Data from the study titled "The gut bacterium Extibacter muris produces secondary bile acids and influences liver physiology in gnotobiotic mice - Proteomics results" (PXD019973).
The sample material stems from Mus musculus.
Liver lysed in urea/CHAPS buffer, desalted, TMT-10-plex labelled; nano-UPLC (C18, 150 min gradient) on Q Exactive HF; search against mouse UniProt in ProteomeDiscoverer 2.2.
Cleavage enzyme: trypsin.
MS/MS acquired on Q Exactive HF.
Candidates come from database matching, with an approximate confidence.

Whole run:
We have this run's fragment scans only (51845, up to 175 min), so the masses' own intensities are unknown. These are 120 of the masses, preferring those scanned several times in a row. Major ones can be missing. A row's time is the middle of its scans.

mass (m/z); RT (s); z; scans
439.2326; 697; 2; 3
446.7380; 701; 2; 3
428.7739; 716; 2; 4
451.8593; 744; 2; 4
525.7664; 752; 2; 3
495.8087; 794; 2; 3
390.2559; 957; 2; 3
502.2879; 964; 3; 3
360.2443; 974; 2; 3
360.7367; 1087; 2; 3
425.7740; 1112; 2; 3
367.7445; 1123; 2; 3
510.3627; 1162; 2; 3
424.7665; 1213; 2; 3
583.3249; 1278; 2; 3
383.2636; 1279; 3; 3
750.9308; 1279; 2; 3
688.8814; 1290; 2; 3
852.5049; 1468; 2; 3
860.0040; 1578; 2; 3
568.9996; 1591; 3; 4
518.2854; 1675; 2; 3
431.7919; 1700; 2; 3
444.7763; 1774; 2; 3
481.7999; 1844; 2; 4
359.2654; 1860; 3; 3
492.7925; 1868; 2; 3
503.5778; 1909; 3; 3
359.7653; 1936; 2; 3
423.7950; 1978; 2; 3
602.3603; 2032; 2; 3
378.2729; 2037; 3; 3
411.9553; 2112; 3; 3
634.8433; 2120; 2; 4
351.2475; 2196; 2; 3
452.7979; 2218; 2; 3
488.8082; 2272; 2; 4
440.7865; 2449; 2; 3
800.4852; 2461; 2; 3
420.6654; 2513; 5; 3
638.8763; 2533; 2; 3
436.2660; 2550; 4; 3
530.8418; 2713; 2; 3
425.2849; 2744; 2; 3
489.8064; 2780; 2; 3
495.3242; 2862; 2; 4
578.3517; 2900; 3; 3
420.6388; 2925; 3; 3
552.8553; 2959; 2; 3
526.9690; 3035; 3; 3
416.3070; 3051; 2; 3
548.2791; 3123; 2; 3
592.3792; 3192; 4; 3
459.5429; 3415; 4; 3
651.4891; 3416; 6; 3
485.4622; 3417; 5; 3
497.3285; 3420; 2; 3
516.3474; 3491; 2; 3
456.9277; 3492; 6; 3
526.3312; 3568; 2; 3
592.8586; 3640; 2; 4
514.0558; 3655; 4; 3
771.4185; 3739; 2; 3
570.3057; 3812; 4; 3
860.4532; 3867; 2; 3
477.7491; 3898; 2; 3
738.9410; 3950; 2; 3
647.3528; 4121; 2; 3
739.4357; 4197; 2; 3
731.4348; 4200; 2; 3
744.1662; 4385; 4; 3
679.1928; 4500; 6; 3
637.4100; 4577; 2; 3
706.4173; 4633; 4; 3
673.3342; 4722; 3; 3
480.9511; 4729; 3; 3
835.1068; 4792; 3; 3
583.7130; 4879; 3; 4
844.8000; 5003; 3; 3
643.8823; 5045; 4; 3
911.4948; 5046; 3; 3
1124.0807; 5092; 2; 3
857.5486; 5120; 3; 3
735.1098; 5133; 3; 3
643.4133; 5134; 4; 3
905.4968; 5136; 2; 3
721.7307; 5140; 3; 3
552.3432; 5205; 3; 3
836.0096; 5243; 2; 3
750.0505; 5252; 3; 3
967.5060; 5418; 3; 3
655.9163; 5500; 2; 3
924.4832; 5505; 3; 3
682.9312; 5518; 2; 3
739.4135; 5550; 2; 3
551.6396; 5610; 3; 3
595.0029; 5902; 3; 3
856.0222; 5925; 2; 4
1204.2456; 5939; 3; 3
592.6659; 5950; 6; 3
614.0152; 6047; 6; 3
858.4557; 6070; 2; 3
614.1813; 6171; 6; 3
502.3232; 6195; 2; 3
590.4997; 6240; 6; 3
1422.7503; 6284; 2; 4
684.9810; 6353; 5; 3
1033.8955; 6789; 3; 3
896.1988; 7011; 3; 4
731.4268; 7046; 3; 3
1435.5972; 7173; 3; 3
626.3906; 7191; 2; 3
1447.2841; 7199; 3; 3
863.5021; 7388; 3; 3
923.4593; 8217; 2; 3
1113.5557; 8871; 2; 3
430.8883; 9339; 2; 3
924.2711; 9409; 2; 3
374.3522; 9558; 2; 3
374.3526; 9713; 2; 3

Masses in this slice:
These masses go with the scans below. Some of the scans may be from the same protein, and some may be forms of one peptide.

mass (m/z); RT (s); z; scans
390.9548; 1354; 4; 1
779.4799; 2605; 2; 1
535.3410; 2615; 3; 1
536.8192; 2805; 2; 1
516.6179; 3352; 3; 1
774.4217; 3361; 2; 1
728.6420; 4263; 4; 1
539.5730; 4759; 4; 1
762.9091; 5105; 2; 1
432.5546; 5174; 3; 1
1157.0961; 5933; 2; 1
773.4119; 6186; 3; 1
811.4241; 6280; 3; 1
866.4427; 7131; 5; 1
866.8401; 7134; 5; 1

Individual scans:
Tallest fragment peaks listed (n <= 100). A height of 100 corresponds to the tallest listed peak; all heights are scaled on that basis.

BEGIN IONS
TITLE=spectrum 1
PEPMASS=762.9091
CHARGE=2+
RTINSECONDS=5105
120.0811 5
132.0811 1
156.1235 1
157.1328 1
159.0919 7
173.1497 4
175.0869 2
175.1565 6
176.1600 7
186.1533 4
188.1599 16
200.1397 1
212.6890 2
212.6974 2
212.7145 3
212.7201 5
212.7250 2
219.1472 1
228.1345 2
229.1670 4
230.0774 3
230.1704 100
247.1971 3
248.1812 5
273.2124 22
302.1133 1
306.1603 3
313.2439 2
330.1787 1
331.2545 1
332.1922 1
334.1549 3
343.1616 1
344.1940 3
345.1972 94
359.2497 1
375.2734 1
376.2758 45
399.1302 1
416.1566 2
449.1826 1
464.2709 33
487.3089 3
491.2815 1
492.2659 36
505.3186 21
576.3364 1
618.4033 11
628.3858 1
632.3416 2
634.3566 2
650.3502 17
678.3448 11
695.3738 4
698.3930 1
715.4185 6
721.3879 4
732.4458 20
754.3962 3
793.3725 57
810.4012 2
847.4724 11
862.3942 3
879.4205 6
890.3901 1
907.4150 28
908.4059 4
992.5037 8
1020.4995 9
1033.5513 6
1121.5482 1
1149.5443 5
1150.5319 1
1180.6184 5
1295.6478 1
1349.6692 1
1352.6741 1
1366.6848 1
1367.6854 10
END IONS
Potential peptides:
- (tmt)-DFWDNLEK(tmt), 99%
Source protein: Apolipoprotein A-I (Apoa1, Q00623)
Peaks accounted for: 120.08 -> imm F; 159.09 -> imm W; 200.14 -> internal-NL-28; 228.13 -> internal-NL; 230.08 -> internal-DN; 230.17 -> intact tag; 302.11 -> internal-WD; 306.16 -> internal-FW-28; 334.15 -> internal-FW; 343.16 -> internal-DNL; 345.20 -> b1; 359.25 -> y1-17; 376.28 -> y1; 416.16 -> internal-WDN; 449.18 -> internal-FWD; 464.27 -> a2; 487.31 -> y2-18; 492.27 -> b2; 505.32 -> y2; 618.40 -> y3; 650.35 -> a3; 678.34 -> b3; 715.42 -> y4-17; 732.45 -> y4; 754.40 -> precursor-17^2; 793.37 -> b4; 847.47 -> y5; 879.42 -> a5; 890.39 -> b5-17; 907.42 -> b5; 992.50 -> a6; 1020.50 -> b6; 1033.55 -> y6; 1121.55 -> a7; 1149.54 -> b7; 1180.62 -> y7

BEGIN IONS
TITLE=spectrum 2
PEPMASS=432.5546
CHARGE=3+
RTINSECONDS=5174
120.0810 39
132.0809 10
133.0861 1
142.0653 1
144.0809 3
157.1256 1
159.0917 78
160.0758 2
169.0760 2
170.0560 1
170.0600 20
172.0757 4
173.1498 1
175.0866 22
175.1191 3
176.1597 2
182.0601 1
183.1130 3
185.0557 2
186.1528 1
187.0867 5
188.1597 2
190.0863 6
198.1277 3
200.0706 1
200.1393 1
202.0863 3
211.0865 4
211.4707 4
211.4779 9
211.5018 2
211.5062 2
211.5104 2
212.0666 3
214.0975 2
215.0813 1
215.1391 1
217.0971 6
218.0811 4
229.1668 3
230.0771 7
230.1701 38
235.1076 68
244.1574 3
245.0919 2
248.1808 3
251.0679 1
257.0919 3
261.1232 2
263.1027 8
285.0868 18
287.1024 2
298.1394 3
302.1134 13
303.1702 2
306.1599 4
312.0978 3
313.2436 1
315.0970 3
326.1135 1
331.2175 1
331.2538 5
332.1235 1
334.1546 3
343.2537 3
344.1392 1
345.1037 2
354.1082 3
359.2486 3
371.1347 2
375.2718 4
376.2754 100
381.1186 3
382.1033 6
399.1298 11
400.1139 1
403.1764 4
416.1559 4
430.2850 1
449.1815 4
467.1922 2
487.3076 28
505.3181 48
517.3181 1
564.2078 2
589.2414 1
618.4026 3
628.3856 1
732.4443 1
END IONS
Compared with scan 1, this peptide measures about 229.16 Da lighter. Shared peaks include scan 1's y1, y2, y3 and y4. Moved by the same mass: scan 1's b2 to 263.10, b3 to 449.18, b4 to 564.21.
Potential peptides:
- DFWDNLEK(tmt), 99%
Source protein: Apolipoprotein A-I (Apoa1, Q00623)
Peaks accounted for: 120.08 -> imm F; 159.09 -> imm W; 230.08 -> internal-DN; 230.17 -> intact tag; 235.11 -> a2; 244.16 -> y2-18^2; 245.09 -> b2-18; 263.10 -> b2; 302.11 -> internal-WD; 306.16 -> internal-FW-28; 334.15 -> internal-FW; 359.25 -> y1-17; 376.28 -> y1; 416.16 -> internal-WDN; 449.18 -> b3; 487.31 -> y2-18; 505.32 -> y2; 564.21 -> b4; 618.40 -> y3; 732.44 -> y4

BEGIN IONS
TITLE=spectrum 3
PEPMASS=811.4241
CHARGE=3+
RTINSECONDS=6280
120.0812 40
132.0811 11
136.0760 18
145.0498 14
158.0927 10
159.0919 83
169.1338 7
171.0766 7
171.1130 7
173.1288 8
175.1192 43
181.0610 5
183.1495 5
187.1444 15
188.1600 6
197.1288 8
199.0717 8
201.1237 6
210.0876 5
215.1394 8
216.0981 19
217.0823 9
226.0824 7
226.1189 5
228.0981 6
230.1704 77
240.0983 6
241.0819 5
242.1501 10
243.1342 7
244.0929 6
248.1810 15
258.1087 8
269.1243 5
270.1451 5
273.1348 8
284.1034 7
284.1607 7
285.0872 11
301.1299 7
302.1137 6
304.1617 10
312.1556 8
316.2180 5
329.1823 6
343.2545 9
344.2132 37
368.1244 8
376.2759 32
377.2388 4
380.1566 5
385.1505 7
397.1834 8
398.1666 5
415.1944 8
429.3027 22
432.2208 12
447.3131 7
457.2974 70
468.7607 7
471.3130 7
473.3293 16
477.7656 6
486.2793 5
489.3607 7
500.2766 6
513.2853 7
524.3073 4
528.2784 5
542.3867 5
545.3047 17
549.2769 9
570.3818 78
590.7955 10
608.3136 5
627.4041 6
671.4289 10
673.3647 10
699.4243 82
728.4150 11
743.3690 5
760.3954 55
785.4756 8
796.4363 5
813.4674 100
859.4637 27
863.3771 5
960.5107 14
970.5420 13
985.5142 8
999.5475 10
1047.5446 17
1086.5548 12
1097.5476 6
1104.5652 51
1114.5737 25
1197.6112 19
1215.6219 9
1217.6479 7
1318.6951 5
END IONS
Potential peptides:
- (tmt)-NLLENWDTLGSTVSQLQER, 99%
Source protein: Apolipoprotein A-I (Apoa1, Q00623)
Peaks accounted for: 158.09 -> y1-17; 159.09 -> imm W; 171.11 -> internal-LG; 173.13 -> internal-TV-28; 175.12 -> y1; 187.14 -> internal-TL-28; 197.13 -> internal-TL-18; 199.07 -> internal-DT-18; 201.12 -> internal-TV; 215.14 -> internal-TL; 216.10 -> internal-SQ; 217.08 -> internal-DT; 226.08 -> internal-EN-18; 230.17 -> intact tag; 240.10 -> internal-QE-18; 242.15 -> internal-QL; 243.13 -> internal-LE; 244.09 -> internal-EN; 258.11 -> internal-QE; 273.13 -> internal-NW-28; 301.13 -> internal-NW; 302.11 -> internal-WD; 304.16 -> y2; 316.22 -> a1; 329.18 -> internal-SQL; 344.21 -> b1; 415.19 -> y3-17; 429.30 -> a2; 432.22 -> y3; 457.30 -> b2; 528.28 -> y4-17; 542.39 -> a3; 545.30 -> y4; 570.38 -> b3; 671.43 -> a4; 673.36 -> y5; 699.42 -> b4; 743.37 -> y6-17; 760.40 -> y6; 785.48 -> a5; 796.44 -> b5-17; 813.47 -> b5; 859.46 -> y7; 960.51 -> y8; 999.55 -> b6; 1047.54 -> y9; 1086.55 -> y10-18; 1097.55 -> b7-17; 1104.57 -> y10; 1114.57 -> b7; 1197.61 -> b8-18; 1215.62 -> b8; 1217.65 -> y11; 1318.70 -> y12

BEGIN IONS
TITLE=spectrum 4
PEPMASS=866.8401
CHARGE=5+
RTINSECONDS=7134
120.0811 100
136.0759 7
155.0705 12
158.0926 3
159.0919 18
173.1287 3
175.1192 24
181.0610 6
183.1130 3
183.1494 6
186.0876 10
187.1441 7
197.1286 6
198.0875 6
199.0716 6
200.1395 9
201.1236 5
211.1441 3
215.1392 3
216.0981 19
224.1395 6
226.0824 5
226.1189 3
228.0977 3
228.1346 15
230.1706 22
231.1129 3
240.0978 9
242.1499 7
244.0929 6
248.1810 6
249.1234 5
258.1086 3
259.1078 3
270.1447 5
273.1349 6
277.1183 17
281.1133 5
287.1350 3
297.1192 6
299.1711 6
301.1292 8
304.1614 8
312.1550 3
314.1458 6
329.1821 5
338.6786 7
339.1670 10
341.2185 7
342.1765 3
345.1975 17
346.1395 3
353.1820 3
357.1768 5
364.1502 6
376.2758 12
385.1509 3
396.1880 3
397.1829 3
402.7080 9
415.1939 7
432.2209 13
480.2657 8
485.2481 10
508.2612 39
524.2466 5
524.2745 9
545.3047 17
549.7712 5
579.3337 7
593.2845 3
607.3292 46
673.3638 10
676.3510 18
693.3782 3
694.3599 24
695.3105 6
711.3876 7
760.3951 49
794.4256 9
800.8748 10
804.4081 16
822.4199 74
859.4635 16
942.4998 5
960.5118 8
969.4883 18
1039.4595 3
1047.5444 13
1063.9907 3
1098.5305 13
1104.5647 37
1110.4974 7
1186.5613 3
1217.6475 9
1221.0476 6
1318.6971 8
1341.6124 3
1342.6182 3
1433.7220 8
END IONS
Potential peptides:
- (tmt)-DYVSQFESSSLGQQLNLNLLENWDTLGSTVSQLQER as its M+2 isotope, 85%
Source protein: Apolipoprotein A-I (Apoa1, Q00623)
Peaks accounted for: 120.08 -> imm F; 136.08 -> imm Y; 158.09 -> y1-17; 159.09 -> imm W; 173.13 -> internal-SL-28; 175.12 -> y1; 183.11 -> internal-SL-18; 186.09 -> internal-GQ; 187.14 -> internal-TL-28; 197.13 -> internal-TL-18; 198.09 -> internal-SQ-18; 200.14 -> internal-LN-28; 201.12 -> internal-SL; 215.14 -> internal-TL; 216.10 -> internal-SQ; 226.08 -> internal-EN-18; 228.13 -> internal-LN; 230.17 -> intact tag; 240.10 -> internal-QE-18; 242.15 -> internal-QL; 244.09 -> internal-EN; 249.12 -> internal-FE-28; 258.11 -> internal-QE; 259.11 -> internal-FE-18; 273.13 -> internal-NW-28; 277.12 -> internal-FE; 287.14 -> y2-17; 299.17 -> internal-LGQ; 301.13 -> internal-NW; 304.16 -> y2; 314.15 -> internal-GQQ; 329.18 -> internal-SQL; 339.17 -> internal-LEN-18; 341.22 -> internal-LNL; 342.18 -> internal-NLN; 345.20 -> b1; 346.14 -> internal-FES-18; 357.18 -> internal-LEN; 364.15 -> internal-FES; 415.19 -> y3-17; 432.22 -> y3; 480.27 -> a2; 508.26 -> b2; 524.27 -> y9^2; 545.30 -> y4; 579.33 -> a3; 607.33 -> b3; 673.36 -> y5; 676.35 -> b4-18; 694.36 -> b4; 760.40 -> y6; 794.43 -> a5; 804.41 -> b5-18; 822.42 -> b5; 859.46 -> y7; 942.50 -> y8-18; 960.51 -> y8; 969.49 -> b6; 1047.54 -> y9; 1098.53 -> b7; 1104.56 -> y10; 1217.65 -> y11; 1318.70 -> y12; 1341.61 -> b10-18; 1342.62 -> b10-18 M+1; 1433.72 -> y13

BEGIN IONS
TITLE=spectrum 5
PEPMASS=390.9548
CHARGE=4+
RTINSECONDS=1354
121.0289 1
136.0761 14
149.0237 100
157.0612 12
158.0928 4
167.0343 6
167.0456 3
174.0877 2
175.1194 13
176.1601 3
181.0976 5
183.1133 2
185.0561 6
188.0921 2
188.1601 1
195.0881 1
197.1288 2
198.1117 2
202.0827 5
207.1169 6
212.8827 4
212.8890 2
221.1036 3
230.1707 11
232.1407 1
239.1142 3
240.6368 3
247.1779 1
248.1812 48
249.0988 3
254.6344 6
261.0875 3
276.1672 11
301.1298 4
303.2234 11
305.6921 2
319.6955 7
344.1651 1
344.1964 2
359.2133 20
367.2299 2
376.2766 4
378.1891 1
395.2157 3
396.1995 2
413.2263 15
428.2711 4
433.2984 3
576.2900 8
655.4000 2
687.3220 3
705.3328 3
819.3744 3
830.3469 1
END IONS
Potential peptides:
- (tmt)-SNPTLNEYHTR, 99%
Source protein: Apolipoprotein A-I (Apoa1, Q00623)
Peaks accounted for: 136.08 -> imm Y; 158.09 -> y1-17; 175.12 -> y1; 198.11 -> y3-18^2; 207.12 -> y3^2; 230.17 -> intact tag; 276.17 -> y2; 344.17 -> y5-18^2; 395.22 -> y3-18; 396.20 -> y3-17; 413.23 -> y3; 576.29 -> y4; 687.32 -> y5-18; 705.33 -> y5; 819.37 -> y6

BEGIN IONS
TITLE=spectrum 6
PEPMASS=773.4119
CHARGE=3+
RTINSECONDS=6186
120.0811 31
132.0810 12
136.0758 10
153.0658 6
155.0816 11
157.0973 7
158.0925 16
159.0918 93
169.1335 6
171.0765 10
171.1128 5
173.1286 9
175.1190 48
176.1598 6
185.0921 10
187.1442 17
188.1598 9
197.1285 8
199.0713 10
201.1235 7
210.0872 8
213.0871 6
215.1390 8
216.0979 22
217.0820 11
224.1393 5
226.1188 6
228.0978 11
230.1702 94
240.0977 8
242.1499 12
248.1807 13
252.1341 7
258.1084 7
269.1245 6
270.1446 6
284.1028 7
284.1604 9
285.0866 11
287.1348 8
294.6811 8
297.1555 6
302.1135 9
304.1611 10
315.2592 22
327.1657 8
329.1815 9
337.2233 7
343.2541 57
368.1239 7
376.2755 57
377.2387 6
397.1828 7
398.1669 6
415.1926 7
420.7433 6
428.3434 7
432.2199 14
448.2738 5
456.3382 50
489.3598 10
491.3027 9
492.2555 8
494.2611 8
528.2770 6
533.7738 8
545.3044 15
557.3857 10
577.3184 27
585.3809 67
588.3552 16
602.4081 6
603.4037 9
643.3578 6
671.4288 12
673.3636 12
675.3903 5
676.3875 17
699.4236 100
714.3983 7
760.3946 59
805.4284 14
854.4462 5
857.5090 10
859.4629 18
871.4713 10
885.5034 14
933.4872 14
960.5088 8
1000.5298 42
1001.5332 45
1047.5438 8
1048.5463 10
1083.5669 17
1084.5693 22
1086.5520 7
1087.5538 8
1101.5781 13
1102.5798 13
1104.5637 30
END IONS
Relative to scan 3, the neutral mass is about 114.04 Da lighter. The peaks in common include that scan's y3, y4, y5, y6, y7, y8, y9 and y10. Shifted by that mass: scan 3's b2 to 343.25 (b1 here), b3 to 456.34 (b2 here), b4 to 585.38 (b3 here), b5 to 699.42 (b4 here), b6 to 885.50 (b5 here).
Potential peptides:
- (tmt)-LLENWDTLGSTVSQLQER, 99%
Source protein: Apolipoprotein A-I (Apoa1, Q00623)
Peaks accounted for: 158.09 -> y1-17; 159.09 -> imm W; 171.11 -> internal-LG; 173.13 -> internal-TV-28; 175.12 -> y1; 187.14 -> internal-TL-28; 197.13 -> internal-TL-18; 199.07 -> internal-DT-18; 201.12 -> internal-TV; 215.14 -> internal-TL; 216.10 -> internal-SQ; 217.08 -> internal-DT; 230.17 -> intact tag; 240.10 -> internal-QE-18; 242.15 -> internal-QL; 258.11 -> internal-QE; 287.13 -> y2-17; 302.11 -> internal-WD; 304.16 -> y2; 315.26 -> a1; 329.18 -> internal-SQL; 343.25 -> b1; 415.19 -> y3-17; 428.34 -> a2; 432.22 -> y3; 456.34 -> b2; 528.28 -> y4-17; 545.30 -> y4; 557.39 -> a3; 585.38 -> b3; 671.43 -> a4; 673.36 -> y5; 699.42 -> b4; 760.39 -> y6; 857.51 -> a5; 859.46 -> y7; 885.50 -> b5; 960.51 -> y8; 1000.53 -> b6; 1001.53 -> b6 M+1; 1047.54 -> y9; 1048.55 -> y9 M+1; 1083.57 -> b7-18; 1084.57 -> b7-18 M+1; 1086.55 -> y10-18; 1087.55 -> y10-18 M+1; 1101.58 -> b7; 1102.58 -> b7 M+1; 1104.56 -> y10

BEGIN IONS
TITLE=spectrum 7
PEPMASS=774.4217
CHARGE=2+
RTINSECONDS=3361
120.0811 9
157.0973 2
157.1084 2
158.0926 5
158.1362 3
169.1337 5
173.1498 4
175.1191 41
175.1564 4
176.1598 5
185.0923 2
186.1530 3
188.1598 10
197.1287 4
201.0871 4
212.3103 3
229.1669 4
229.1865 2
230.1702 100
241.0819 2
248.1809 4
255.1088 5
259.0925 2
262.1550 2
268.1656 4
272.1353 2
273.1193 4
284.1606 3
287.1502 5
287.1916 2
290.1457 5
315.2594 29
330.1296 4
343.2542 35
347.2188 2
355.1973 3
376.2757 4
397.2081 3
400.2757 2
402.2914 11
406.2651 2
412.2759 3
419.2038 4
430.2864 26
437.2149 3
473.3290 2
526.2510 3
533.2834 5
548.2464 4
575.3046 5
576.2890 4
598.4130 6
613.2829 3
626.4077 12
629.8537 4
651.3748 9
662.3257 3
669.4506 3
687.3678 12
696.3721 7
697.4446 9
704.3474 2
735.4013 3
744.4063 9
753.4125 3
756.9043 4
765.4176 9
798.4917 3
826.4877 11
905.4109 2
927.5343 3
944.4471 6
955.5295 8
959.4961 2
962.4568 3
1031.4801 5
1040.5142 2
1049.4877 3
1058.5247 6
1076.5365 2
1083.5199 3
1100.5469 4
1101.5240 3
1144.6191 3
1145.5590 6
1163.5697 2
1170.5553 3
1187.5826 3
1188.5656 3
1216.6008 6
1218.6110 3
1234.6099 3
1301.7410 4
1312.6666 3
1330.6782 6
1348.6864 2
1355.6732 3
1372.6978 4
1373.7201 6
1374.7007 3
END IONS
Potential peptides:
- (tmt)-LSPVAEEFRDR, 99%
Source protein: Apolipoprotein A-I (Apoa1, Q00623)
Peaks accounted for: 120.08 -> imm F; 157.10 -> internal-SP-28; 157.11 -> y1-18; 158.09 -> y1-17; 169.13 -> internal-PV-28; 175.12 -> y1; 185.09 -> internal-SP; 197.13 -> internal-PV; 201.09 -> internal-AE; 230.17 -> intact tag; 241.08 -> internal-EE-18; 259.09 -> internal-EE; 268.17 -> internal-PVA; 272.14 -> y2-18; 273.12 -> y2-17; 284.16 -> internal-SPV; 290.15 -> y2; 315.26 -> a1; 330.13 -> internal-AEE; 343.25 -> b1; 355.20 -> internal-SPVA; 397.21 -> internal-PVAE; 402.29 -> a2; 412.28 -> b2-18; 419.20 -> internal-FRD; 430.29 -> b2; 526.25 -> internal-PVAEE; 548.25 -> internal-EFRD; 575.30 -> y4-18; 576.29 -> y4-17; 598.41 -> a4; 626.41 -> b4; 629.85 -> b9^2; 669.45 -> a5; 687.37 -> b10^2; 697.44 -> b5; 704.35 -> y5-18; 765.42 -> precursor-18^2; 798.49 -> a6; 826.49 -> b6; 905.41 -> y7-17; 927.53 -> a7; 955.53 -> b7; 1100.55 -> y9-18; 1101.52 -> y9-17; 1187.58 -> y10-18; 1188.57 -> y10-17; 1373.72 -> b10

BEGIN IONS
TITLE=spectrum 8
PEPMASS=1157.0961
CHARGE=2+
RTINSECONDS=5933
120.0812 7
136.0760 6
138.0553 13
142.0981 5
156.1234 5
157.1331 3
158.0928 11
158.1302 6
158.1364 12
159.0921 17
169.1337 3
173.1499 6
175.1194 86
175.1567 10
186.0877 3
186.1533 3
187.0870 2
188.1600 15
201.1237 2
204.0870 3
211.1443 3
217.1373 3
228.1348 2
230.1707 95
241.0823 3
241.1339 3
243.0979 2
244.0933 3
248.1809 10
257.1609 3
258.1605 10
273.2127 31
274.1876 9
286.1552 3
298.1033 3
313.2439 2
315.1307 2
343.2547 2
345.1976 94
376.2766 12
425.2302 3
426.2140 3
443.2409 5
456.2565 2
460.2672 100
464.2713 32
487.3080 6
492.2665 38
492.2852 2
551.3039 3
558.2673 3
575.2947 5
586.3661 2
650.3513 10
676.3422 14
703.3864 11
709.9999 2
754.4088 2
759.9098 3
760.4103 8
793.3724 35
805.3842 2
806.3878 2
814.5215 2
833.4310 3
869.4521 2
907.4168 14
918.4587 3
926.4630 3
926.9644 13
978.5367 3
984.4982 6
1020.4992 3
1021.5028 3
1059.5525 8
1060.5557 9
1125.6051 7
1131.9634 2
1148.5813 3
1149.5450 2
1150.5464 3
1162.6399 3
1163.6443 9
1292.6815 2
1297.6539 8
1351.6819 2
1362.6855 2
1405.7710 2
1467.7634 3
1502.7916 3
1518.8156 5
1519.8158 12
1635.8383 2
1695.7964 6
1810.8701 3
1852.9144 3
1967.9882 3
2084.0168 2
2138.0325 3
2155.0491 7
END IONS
Potential peptides:
- (tmt)-DFWDNLEK(tmt)ETDWVR as its M+2 isotope, 99%
Source protein: Apolipoprotein A-I (Apoa1, Q00623)
Peaks accounted for: 120.08 -> imm F; 158.09 -> y1-17; 159.09 -> imm W; 175.12 -> y1; 228.13 -> internal-NL; 230.17 -> intact tag; 257.16 -> y2-17; 258.16 -> internal-WV-28; 274.19 -> y2; 286.16 -> internal-WV; 345.20 -> b1; 443.24 -> y3-17; 460.27 -> y3; 464.27 -> a2; 487.31 -> internal-EK(tmt); 492.27 -> b2; 558.27 -> y4-17; 575.29 -> y4; 650.35 -> a3; 676.34 -> y5; 703.39 -> internal-K(tmt)ETD; 759.91 -> y10^2; 760.41 -> y10^2 M+1; 793.37 -> b4; 805.38 -> y6; 806.39 -> y6 M+1; 907.42 -> b5; 926.46 -> b11^2; 926.96 -> b11^2 M+1; 1020.50 -> b6; 1021.50 -> b6 M+1; 1149.55 -> b7; 1150.55 -> b7 M+1; 1162.64 -> y7; 1163.64 -> y7 M+1; 1518.82 -> y10; 1519.82 -> y10 M+1; 1635.84 -> b9

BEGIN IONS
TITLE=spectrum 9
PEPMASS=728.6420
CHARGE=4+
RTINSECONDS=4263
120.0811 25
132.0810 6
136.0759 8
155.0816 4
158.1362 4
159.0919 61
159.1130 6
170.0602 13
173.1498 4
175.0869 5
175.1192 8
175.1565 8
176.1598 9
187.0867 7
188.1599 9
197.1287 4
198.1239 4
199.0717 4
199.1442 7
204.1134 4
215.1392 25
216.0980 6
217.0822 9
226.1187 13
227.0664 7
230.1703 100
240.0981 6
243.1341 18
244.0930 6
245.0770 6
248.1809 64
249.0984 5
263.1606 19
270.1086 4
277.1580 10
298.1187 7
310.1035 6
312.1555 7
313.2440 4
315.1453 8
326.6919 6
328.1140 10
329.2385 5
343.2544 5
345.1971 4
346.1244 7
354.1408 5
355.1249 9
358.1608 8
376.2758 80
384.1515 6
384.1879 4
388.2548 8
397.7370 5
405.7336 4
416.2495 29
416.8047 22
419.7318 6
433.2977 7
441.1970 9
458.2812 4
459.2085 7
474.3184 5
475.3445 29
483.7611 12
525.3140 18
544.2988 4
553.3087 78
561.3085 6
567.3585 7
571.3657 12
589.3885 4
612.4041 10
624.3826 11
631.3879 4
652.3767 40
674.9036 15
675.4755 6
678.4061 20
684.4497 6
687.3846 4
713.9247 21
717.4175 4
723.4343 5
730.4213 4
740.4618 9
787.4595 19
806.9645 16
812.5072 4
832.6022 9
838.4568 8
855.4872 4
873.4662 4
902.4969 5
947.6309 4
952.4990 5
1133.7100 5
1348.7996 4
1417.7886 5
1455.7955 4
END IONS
Potential peptides:
- (tmt)-WHVWQQDEPQSQWDK(tmt)VK(tmt), 99%
Source protein: Apolipoprotein A-I (Apoa1, Q00623)
Peaks accounted for: 159.09 -> imm W; 198.12 -> internal-PQ-28; 216.10 -> internal-QS; 217.08 -> internal-DE-28; 226.12 -> internal-PQ; 227.07 -> internal-DE-18; 230.17 -> intact tag; 244.09 -> internal-QD; 245.08 -> internal-DE; 277.16 -> b2^2; 315.15 -> internal-WQ; 326.69 -> b3^2; 376.28 -> y1; 388.25 -> a1; 416.25 -> b1; 416.80 -> y3^2; 419.73 -> b4^2; 474.32 -> y4^2; 475.34 -> y2; 483.76 -> b5^2; 525.31 -> y9^3; 553.31 -> b2; 567.36 -> y5^2; 624.38 -> a3; 631.39 -> y6^2; 652.38 -> b3; 674.90 -> y7^2; 730.42 -> y8-17^2; 787.46 -> y9^2; 832.60 -> y3; 838.46 -> b4; 947.63 -> y4; 1133.71 -> y5; 1348.80 -> y7

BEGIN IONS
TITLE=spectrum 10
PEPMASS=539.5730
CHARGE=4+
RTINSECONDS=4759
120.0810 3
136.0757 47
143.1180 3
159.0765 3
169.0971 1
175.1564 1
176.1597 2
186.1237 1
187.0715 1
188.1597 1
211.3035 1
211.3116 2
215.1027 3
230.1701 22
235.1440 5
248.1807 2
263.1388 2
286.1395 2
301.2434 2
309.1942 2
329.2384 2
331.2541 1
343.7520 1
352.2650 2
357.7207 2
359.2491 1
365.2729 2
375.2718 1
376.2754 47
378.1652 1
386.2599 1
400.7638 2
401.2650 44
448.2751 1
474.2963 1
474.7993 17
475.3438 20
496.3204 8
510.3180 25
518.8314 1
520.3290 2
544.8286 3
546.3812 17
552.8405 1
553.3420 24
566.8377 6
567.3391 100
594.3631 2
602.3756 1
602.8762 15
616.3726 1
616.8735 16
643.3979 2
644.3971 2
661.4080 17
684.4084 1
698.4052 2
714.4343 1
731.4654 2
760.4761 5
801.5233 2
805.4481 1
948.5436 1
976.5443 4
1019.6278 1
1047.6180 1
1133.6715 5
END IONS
Potential peptides:
- (tmt)-VK(tmt)DFANVYVDAVK(tmt), 99%
Source protein: Apolipoprotein A-I (Apoa1, Q00623)
Peaks accounted for: 120.08 -> imm F; 136.08 -> imm Y; 159.08 -> internal-DA-28; 187.07 -> internal-DA; 215.10 -> internal-VD; 230.17 -> intact tag; 235.14 -> internal-VY-28; 263.14 -> internal-VY; 286.14 -> internal-VDA; 301.24 -> a1; 329.24 -> b1; 343.75 -> b2^2; 359.25 -> y1-17; 376.28 -> y1; 378.17 -> internal-YVD; 401.27 -> b3^2; 474.80 -> b4^2; 475.34 -> y2; 510.32 -> b5^2; 546.38 -> y3; 567.34 -> b6^2; 616.87 -> b7^2; 643.40 -> y4-18; 661.41 -> y4; 698.41 -> b8^2; 760.48 -> y5; 801.52 -> b3; 805.45 -> b10^2; 1019.63 -> b5; 1133.67 -> b6

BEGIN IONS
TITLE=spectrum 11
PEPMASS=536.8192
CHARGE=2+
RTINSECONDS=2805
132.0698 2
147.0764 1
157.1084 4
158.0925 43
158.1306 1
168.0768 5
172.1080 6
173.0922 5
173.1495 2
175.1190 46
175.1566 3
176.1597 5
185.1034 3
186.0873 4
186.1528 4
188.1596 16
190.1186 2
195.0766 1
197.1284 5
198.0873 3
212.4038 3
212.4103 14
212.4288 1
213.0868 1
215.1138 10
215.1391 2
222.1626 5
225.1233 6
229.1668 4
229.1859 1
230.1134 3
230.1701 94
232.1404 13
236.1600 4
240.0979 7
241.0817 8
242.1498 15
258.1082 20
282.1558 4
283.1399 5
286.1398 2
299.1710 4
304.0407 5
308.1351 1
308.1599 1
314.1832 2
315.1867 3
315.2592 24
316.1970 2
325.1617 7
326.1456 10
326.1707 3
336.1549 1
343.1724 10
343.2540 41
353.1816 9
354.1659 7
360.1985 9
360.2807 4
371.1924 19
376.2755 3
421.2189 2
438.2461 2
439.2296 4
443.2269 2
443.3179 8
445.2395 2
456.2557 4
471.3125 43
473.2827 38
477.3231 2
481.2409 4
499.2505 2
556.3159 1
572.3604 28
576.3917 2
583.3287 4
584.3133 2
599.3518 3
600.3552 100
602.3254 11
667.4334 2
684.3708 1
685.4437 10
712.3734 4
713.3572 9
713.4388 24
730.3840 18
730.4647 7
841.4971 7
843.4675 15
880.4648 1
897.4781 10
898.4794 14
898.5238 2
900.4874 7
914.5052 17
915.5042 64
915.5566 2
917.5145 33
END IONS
Potential peptides:
- (tmt)-LQELQGR, 99%
Source protein: Apolipoprotein A-I (Apoa1, Q00623) (or a close relative)
Peaks accounted for: 157.11 -> y1-18; 158.09 -> y1-17; 175.12 -> y1; 186.09 -> internal-QG; 215.11 -> y2-17; 230.11 -> internal-QE-28; 230.17 -> intact tag; 232.14 -> y2; 240.10 -> internal-QE-18; 242.15 -> internal-LQ; 258.11 -> internal-QE; 299.17 -> internal-LQG; 315.26 -> a1; 343.17 -> y3-17; 343.25 -> b1; 353.18 -> internal-QEL-18; 360.20 -> y3; 371.19 -> internal-QEL; 443.32 -> a2; 456.26 -> y4-17; 471.31 -> b2; 473.28 -> y4; 499.25 -> internal-QELQ; 572.36 -> a3; 583.33 -> b3-17; 584.31 -> y5-18; 600.36 -> b3; 602.33 -> y5; 685.44 -> a4; 712.37 -> y6-18; 713.36 -> y6-17; 713.44 -> b4; 730.38 -> y6; 841.50 -> b5; 898.52 -> b6

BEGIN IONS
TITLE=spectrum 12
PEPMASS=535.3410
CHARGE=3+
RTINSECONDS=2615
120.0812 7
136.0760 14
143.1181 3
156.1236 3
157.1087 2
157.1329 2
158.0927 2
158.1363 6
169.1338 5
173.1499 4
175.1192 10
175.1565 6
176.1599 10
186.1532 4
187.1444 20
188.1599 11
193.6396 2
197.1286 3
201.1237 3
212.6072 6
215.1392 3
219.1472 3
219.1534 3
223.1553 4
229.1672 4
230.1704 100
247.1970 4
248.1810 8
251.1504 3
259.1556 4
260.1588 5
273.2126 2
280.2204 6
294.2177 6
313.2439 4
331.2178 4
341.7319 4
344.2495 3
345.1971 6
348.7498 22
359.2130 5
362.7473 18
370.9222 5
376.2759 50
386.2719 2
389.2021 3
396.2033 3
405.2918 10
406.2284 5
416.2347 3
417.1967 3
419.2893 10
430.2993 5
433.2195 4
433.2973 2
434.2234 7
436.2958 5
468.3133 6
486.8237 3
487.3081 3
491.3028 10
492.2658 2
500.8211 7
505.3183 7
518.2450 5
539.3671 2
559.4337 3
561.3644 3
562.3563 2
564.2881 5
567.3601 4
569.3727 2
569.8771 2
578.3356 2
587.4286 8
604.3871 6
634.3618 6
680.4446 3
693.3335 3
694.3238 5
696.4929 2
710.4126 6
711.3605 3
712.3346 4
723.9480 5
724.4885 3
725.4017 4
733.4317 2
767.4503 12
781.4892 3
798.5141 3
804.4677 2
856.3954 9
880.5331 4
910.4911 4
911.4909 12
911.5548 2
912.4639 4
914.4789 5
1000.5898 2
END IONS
Potential peptides:
- (tmt)-K(tmt)HIYIDK(tmt), 99%
Source protein: Succinate--CoA ligase [ADP/GDP-forming] subunit alpha, mitochondrial (Suclg1, Q9WUM5)
Peaks accounted for: 136.08 -> imm Y; 230.17 -> intact tag; 294.22 -> b1^2; 362.75 -> b2^2; 376.28 -> y1; 419.29 -> b3^2; 491.30 -> y2; 500.82 -> b4^2; 559.43 -> a1; 587.43 -> b1; 604.39 -> y3; 696.49 -> a2; 724.49 -> b2; 767.45 -> y4; 880.53 -> y5

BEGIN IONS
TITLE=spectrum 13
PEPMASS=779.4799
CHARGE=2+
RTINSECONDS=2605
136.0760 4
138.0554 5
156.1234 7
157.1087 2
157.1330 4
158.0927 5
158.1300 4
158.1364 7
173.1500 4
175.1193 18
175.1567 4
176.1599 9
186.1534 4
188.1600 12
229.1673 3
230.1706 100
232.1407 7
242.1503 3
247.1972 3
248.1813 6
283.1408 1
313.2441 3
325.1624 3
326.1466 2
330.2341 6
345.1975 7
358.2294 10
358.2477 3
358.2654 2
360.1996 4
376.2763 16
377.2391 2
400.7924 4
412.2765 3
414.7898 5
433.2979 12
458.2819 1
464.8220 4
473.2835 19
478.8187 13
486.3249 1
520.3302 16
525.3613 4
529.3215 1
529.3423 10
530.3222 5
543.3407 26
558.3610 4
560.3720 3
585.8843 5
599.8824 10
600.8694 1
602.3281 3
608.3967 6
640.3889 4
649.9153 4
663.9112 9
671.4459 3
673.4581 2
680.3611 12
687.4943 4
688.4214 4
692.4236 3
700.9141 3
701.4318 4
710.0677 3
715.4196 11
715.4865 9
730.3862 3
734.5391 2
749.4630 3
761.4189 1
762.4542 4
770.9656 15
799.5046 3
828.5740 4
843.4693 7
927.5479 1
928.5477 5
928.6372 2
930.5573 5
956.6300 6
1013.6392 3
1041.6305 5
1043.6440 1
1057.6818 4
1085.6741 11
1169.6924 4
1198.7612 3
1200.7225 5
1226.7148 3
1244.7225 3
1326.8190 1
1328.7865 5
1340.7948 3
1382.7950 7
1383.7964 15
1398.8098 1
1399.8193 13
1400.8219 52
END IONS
Compared with scan 11, this peptide measures about 485.32 Da heavier. Shared peaks include that scan's y1, y2, y3, y4, y5 and y6. Shifted by that mass: scan 11's b1 to 828.57 (b3 here), b2 to 956.63 (b4 here), b3 to 1085.67 (b5 here), b4 to 1198.76 (b6 here), b5 to 1326.82 (b7 here).
Potential peptides:
- (tmt)-QK(tmt)LQELQGR, 99%
Source protein: Apolipoprotein A-I (Apoa1, Q00623)
Peaks accounted for: 157.11 -> y1-18; 158.09 -> y1-17; 175.12 -> y1; 230.17 -> intact tag; 232.14 -> y2; 330.23 -> a1; 358.23 -> b1; 360.20 -> y3; 473.28 -> y4; 478.82 -> b4^2; 543.34 -> b5^2; 599.88 -> b6^2; 600.87 -> y8^2; 602.33 -> y5; 663.91 -> b7^2; 687.49 -> a2; 692.42 -> b8^2; 715.49 -> b2; 730.39 -> y6; 770.97 -> precursor-17^2; 828.57 -> b3; 843.47 -> y7; 928.64 -> a4; 956.63 -> b4; 1057.68 -> a5; 1085.67 -> b5; 1198.76 -> b6; 1200.72 -> y8; 1326.82 -> b7

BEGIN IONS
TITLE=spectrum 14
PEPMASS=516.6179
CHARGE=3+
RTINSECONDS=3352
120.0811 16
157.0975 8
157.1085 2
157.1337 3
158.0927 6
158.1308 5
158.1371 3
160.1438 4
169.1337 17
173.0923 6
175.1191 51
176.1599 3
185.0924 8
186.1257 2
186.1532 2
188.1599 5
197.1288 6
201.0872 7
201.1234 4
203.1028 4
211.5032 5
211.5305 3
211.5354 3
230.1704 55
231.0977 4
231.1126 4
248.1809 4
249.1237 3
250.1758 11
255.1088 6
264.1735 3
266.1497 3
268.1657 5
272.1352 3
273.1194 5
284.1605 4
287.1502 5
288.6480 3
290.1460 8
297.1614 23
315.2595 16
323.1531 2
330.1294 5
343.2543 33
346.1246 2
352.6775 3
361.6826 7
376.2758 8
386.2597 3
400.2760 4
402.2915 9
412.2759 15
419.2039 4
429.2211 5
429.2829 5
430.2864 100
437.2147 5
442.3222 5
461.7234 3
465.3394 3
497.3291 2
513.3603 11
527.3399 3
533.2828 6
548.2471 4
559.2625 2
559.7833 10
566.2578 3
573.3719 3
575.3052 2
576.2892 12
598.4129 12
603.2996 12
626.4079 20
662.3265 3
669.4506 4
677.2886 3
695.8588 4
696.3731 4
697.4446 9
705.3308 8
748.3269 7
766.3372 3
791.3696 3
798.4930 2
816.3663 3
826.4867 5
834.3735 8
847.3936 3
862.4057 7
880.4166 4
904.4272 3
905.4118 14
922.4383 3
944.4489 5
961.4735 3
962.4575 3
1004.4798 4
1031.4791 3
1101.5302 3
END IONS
The same neutral mass as scan 7, in a different charge state and at about the same time. The peaks in common include scan 7's b1, b2, b4, b5, b6, y1 and y2.
Potential peptides:
- (tmt)-LSPVAEEFRDR, 99%
Source protein: Apolipoprotein A-I (Apoa1, Q00623)
Peaks accounted for: 120.08 -> imm F; 157.10 -> internal-SP-28; 157.11 -> y1-18; 158.09 -> y1-17; 169.13 -> internal-PV-28; 173.09 -> internal-AE-28; 175.12 -> y1; 185.09 -> internal-SP; 197.13 -> internal-PV; 201.09 -> internal-AE; 230.17 -> intact tag; 266.15 -> internal-SPV-18; 268.17 -> internal-PVA; 272.14 -> y2-18; 273.12 -> y2-17; 284.16 -> internal-SPV; 288.65 -> y4-17^2; 290.15 -> y2; 297.16 -> y4^2; 315.26 -> a1; 330.13 -> internal-AEE; 343.25 -> b1; 352.68 -> y5-18^2; 361.68 -> y5^2; 402.29 -> a2; 412.28 -> b2-18; 419.20 -> internal-FRD; 429.22 -> y3-17; 430.29 -> b2; 461.72 -> y7^2; 527.34 -> b3; 548.25 -> internal-EFRD; 559.78 -> y9^2; 575.31 -> y4-18; 576.29 -> y4-17; 598.41 -> a4; 603.30 -> y10^2; 626.41 -> b4; 669.45 -> a5; 697.44 -> b5; 705.33 -> y5-17; 798.49 -> a6; 826.49 -> b6; 834.37 -> y6-17; 904.43 -> y7-18; 905.41 -> y7-17; 922.44 -> y7; 1004.48 -> y8-17; 1101.53 -> y9-17

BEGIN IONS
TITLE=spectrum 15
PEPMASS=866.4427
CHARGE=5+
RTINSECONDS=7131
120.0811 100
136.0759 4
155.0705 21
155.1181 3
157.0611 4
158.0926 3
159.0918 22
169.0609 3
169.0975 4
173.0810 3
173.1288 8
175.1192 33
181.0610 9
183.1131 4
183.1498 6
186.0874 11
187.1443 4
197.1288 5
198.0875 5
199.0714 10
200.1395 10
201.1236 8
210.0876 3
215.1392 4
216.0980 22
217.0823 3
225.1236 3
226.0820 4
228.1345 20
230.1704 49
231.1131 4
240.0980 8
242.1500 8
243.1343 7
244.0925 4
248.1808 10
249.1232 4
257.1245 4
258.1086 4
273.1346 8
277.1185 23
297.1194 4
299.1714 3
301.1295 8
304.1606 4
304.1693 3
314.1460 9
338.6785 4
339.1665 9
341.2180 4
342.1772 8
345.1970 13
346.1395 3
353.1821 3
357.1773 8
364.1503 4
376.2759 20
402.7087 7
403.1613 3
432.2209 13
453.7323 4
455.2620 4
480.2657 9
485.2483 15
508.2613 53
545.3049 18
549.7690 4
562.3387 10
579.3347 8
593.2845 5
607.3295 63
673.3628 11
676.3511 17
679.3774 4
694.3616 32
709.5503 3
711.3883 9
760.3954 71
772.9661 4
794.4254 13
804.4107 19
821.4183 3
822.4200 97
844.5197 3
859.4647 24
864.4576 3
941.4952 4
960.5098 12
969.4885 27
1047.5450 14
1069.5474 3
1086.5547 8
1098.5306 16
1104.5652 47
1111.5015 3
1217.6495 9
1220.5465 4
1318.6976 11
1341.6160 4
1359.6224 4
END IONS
Against scan 3, the neutral mass is about 1895.93 Da heavier. The peaks in common include scan 3's y5, y6, y7, y8, y9, y10, y11 and y12.
Potential peptides:
- (tmt)-DYVSQFESSSLGQQLNLNLLENWDTLGSTVSQLQER, 90%
Source protein: Apolipoprotein A-I (Apoa1, Q00623)
Peaks accounted for: 120.08 -> imm F; 136.08 -> imm Y; 158.09 -> y1-17; 159.09 -> imm W; 173.13 -> internal-SL-28; 175.12 -> y1; 183.11 -> internal-SL-18; 186.09 -> internal-GQ; 187.14 -> internal-TL-28; 197.13 -> internal-TL-18; 198.09 -> internal-SQ-18; 199.07 -> internal-ES-18; 200.14 -> internal-LN-28; 201.12 -> internal-SL; 215.14 -> internal-TL; 216.10 -> internal-SQ; 217.08 -> internal-ES; 225.12 -> internal-LE-18; 226.08 -> internal-EN-18; 228.13 -> internal-LN; 230.17 -> intact tag; 240.10 -> internal-QE-18; 242.15 -> internal-QL; 243.13 -> internal-LE; 244.09 -> internal-EN; 249.12 -> internal-FE-28; 257.12 -> internal-QQ; 258.11 -> internal-QE; 273.13 -> internal-NW-28; 277.12 -> internal-FE; 299.17 -> internal-LGQ; 301.13 -> internal-NW; 304.16 -> y2; 314.15 -> internal-GQQ; 339.17 -> internal-LEN-18; 341.22 -> internal-LNL; 342.18 -> internal-NLN; 345.20 -> b1; 346.14 -> internal-FES-18; 357.18 -> internal-LEN; 364.15 -> internal-FES; 403.16 -> internal-WDT; 432.22 -> y3; 455.26 -> internal-LNLN; 480.27 -> a2; 508.26 -> b2; 545.30 -> y4; 579.33 -> a3; 607.33 -> b3; 673.36 -> y5; 676.35 -> b4-18; 694.36 -> b4; 760.40 -> y6; 794.43 -> a5; 804.41 -> b5-18; 822.42 -> b5; 859.46 -> y7; 941.50 -> a6; 960.51 -> y8; 969.49 -> b6; 1047.55 -> y9; 1086.55 -> y10-18; 1098.53 -> b7; 1104.57 -> y10; 1217.65 -> y11; 1318.70 -> y12; 1341.62 -> b10-18; 1359.62 -> b10

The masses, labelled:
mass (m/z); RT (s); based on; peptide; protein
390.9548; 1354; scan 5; (tmt)-SNPTLNEYHTR; Apoa1
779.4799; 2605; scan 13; (tmt)-QK(tmt)LQELQGR; Apoa1
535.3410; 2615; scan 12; (tmt)-K(tmt)HIYIDK(tmt); Suclg1
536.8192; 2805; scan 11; (tmt)-LQELQGR; Apoa1 (or a close relative)
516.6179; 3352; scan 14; (tmt)-LSPVAEEFRDR; Apoa1
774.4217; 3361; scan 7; (tmt)-LSPVAEEFRDR; Apoa1
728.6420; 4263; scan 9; (tmt)-WHVWQQDEPQSQWDK(tmt)VK(tmt); Apoa1
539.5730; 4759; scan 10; (tmt)-VK(tmt)DFANVYVDAVK(tmt); Apoa1
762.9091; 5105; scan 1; (tmt)-DFWDNLEK(tmt); Apoa1
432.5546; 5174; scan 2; DFWDNLEK(tmt); Apoa1
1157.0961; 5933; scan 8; (tmt)-DFWDNLEK(tmt)ETDWVR as its M+2 isotope; Apoa1
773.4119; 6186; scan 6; (tmt)-LLENWDTLGSTVSQLQER; Apoa1
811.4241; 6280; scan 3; (tmt)-NLLENWDTLGSTVSQLQER; Apoa1
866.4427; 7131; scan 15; (tmt)-DYVSQFESSSLGQQLNLNLLENWDTLGSTVSQLQER; Apoa1
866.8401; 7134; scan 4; (tmt)-DYVSQFESSSLGQQLNLNLLENWDTLGSTVSQLQER as its M+2 isotope; Apoa1

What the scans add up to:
- Scans 1, 2, 3, 4, 5, 6, 7, 8, 9, 10, 11, 13, 14 and 15: 11 peptides of Apolipoprotein A-I (Apoa1, Q00623). These scans cover residues 19-46, 51-86, 93-106, 155-174 and 206-216 of its 264 residues. 1 of the peptides could also come from a close relative.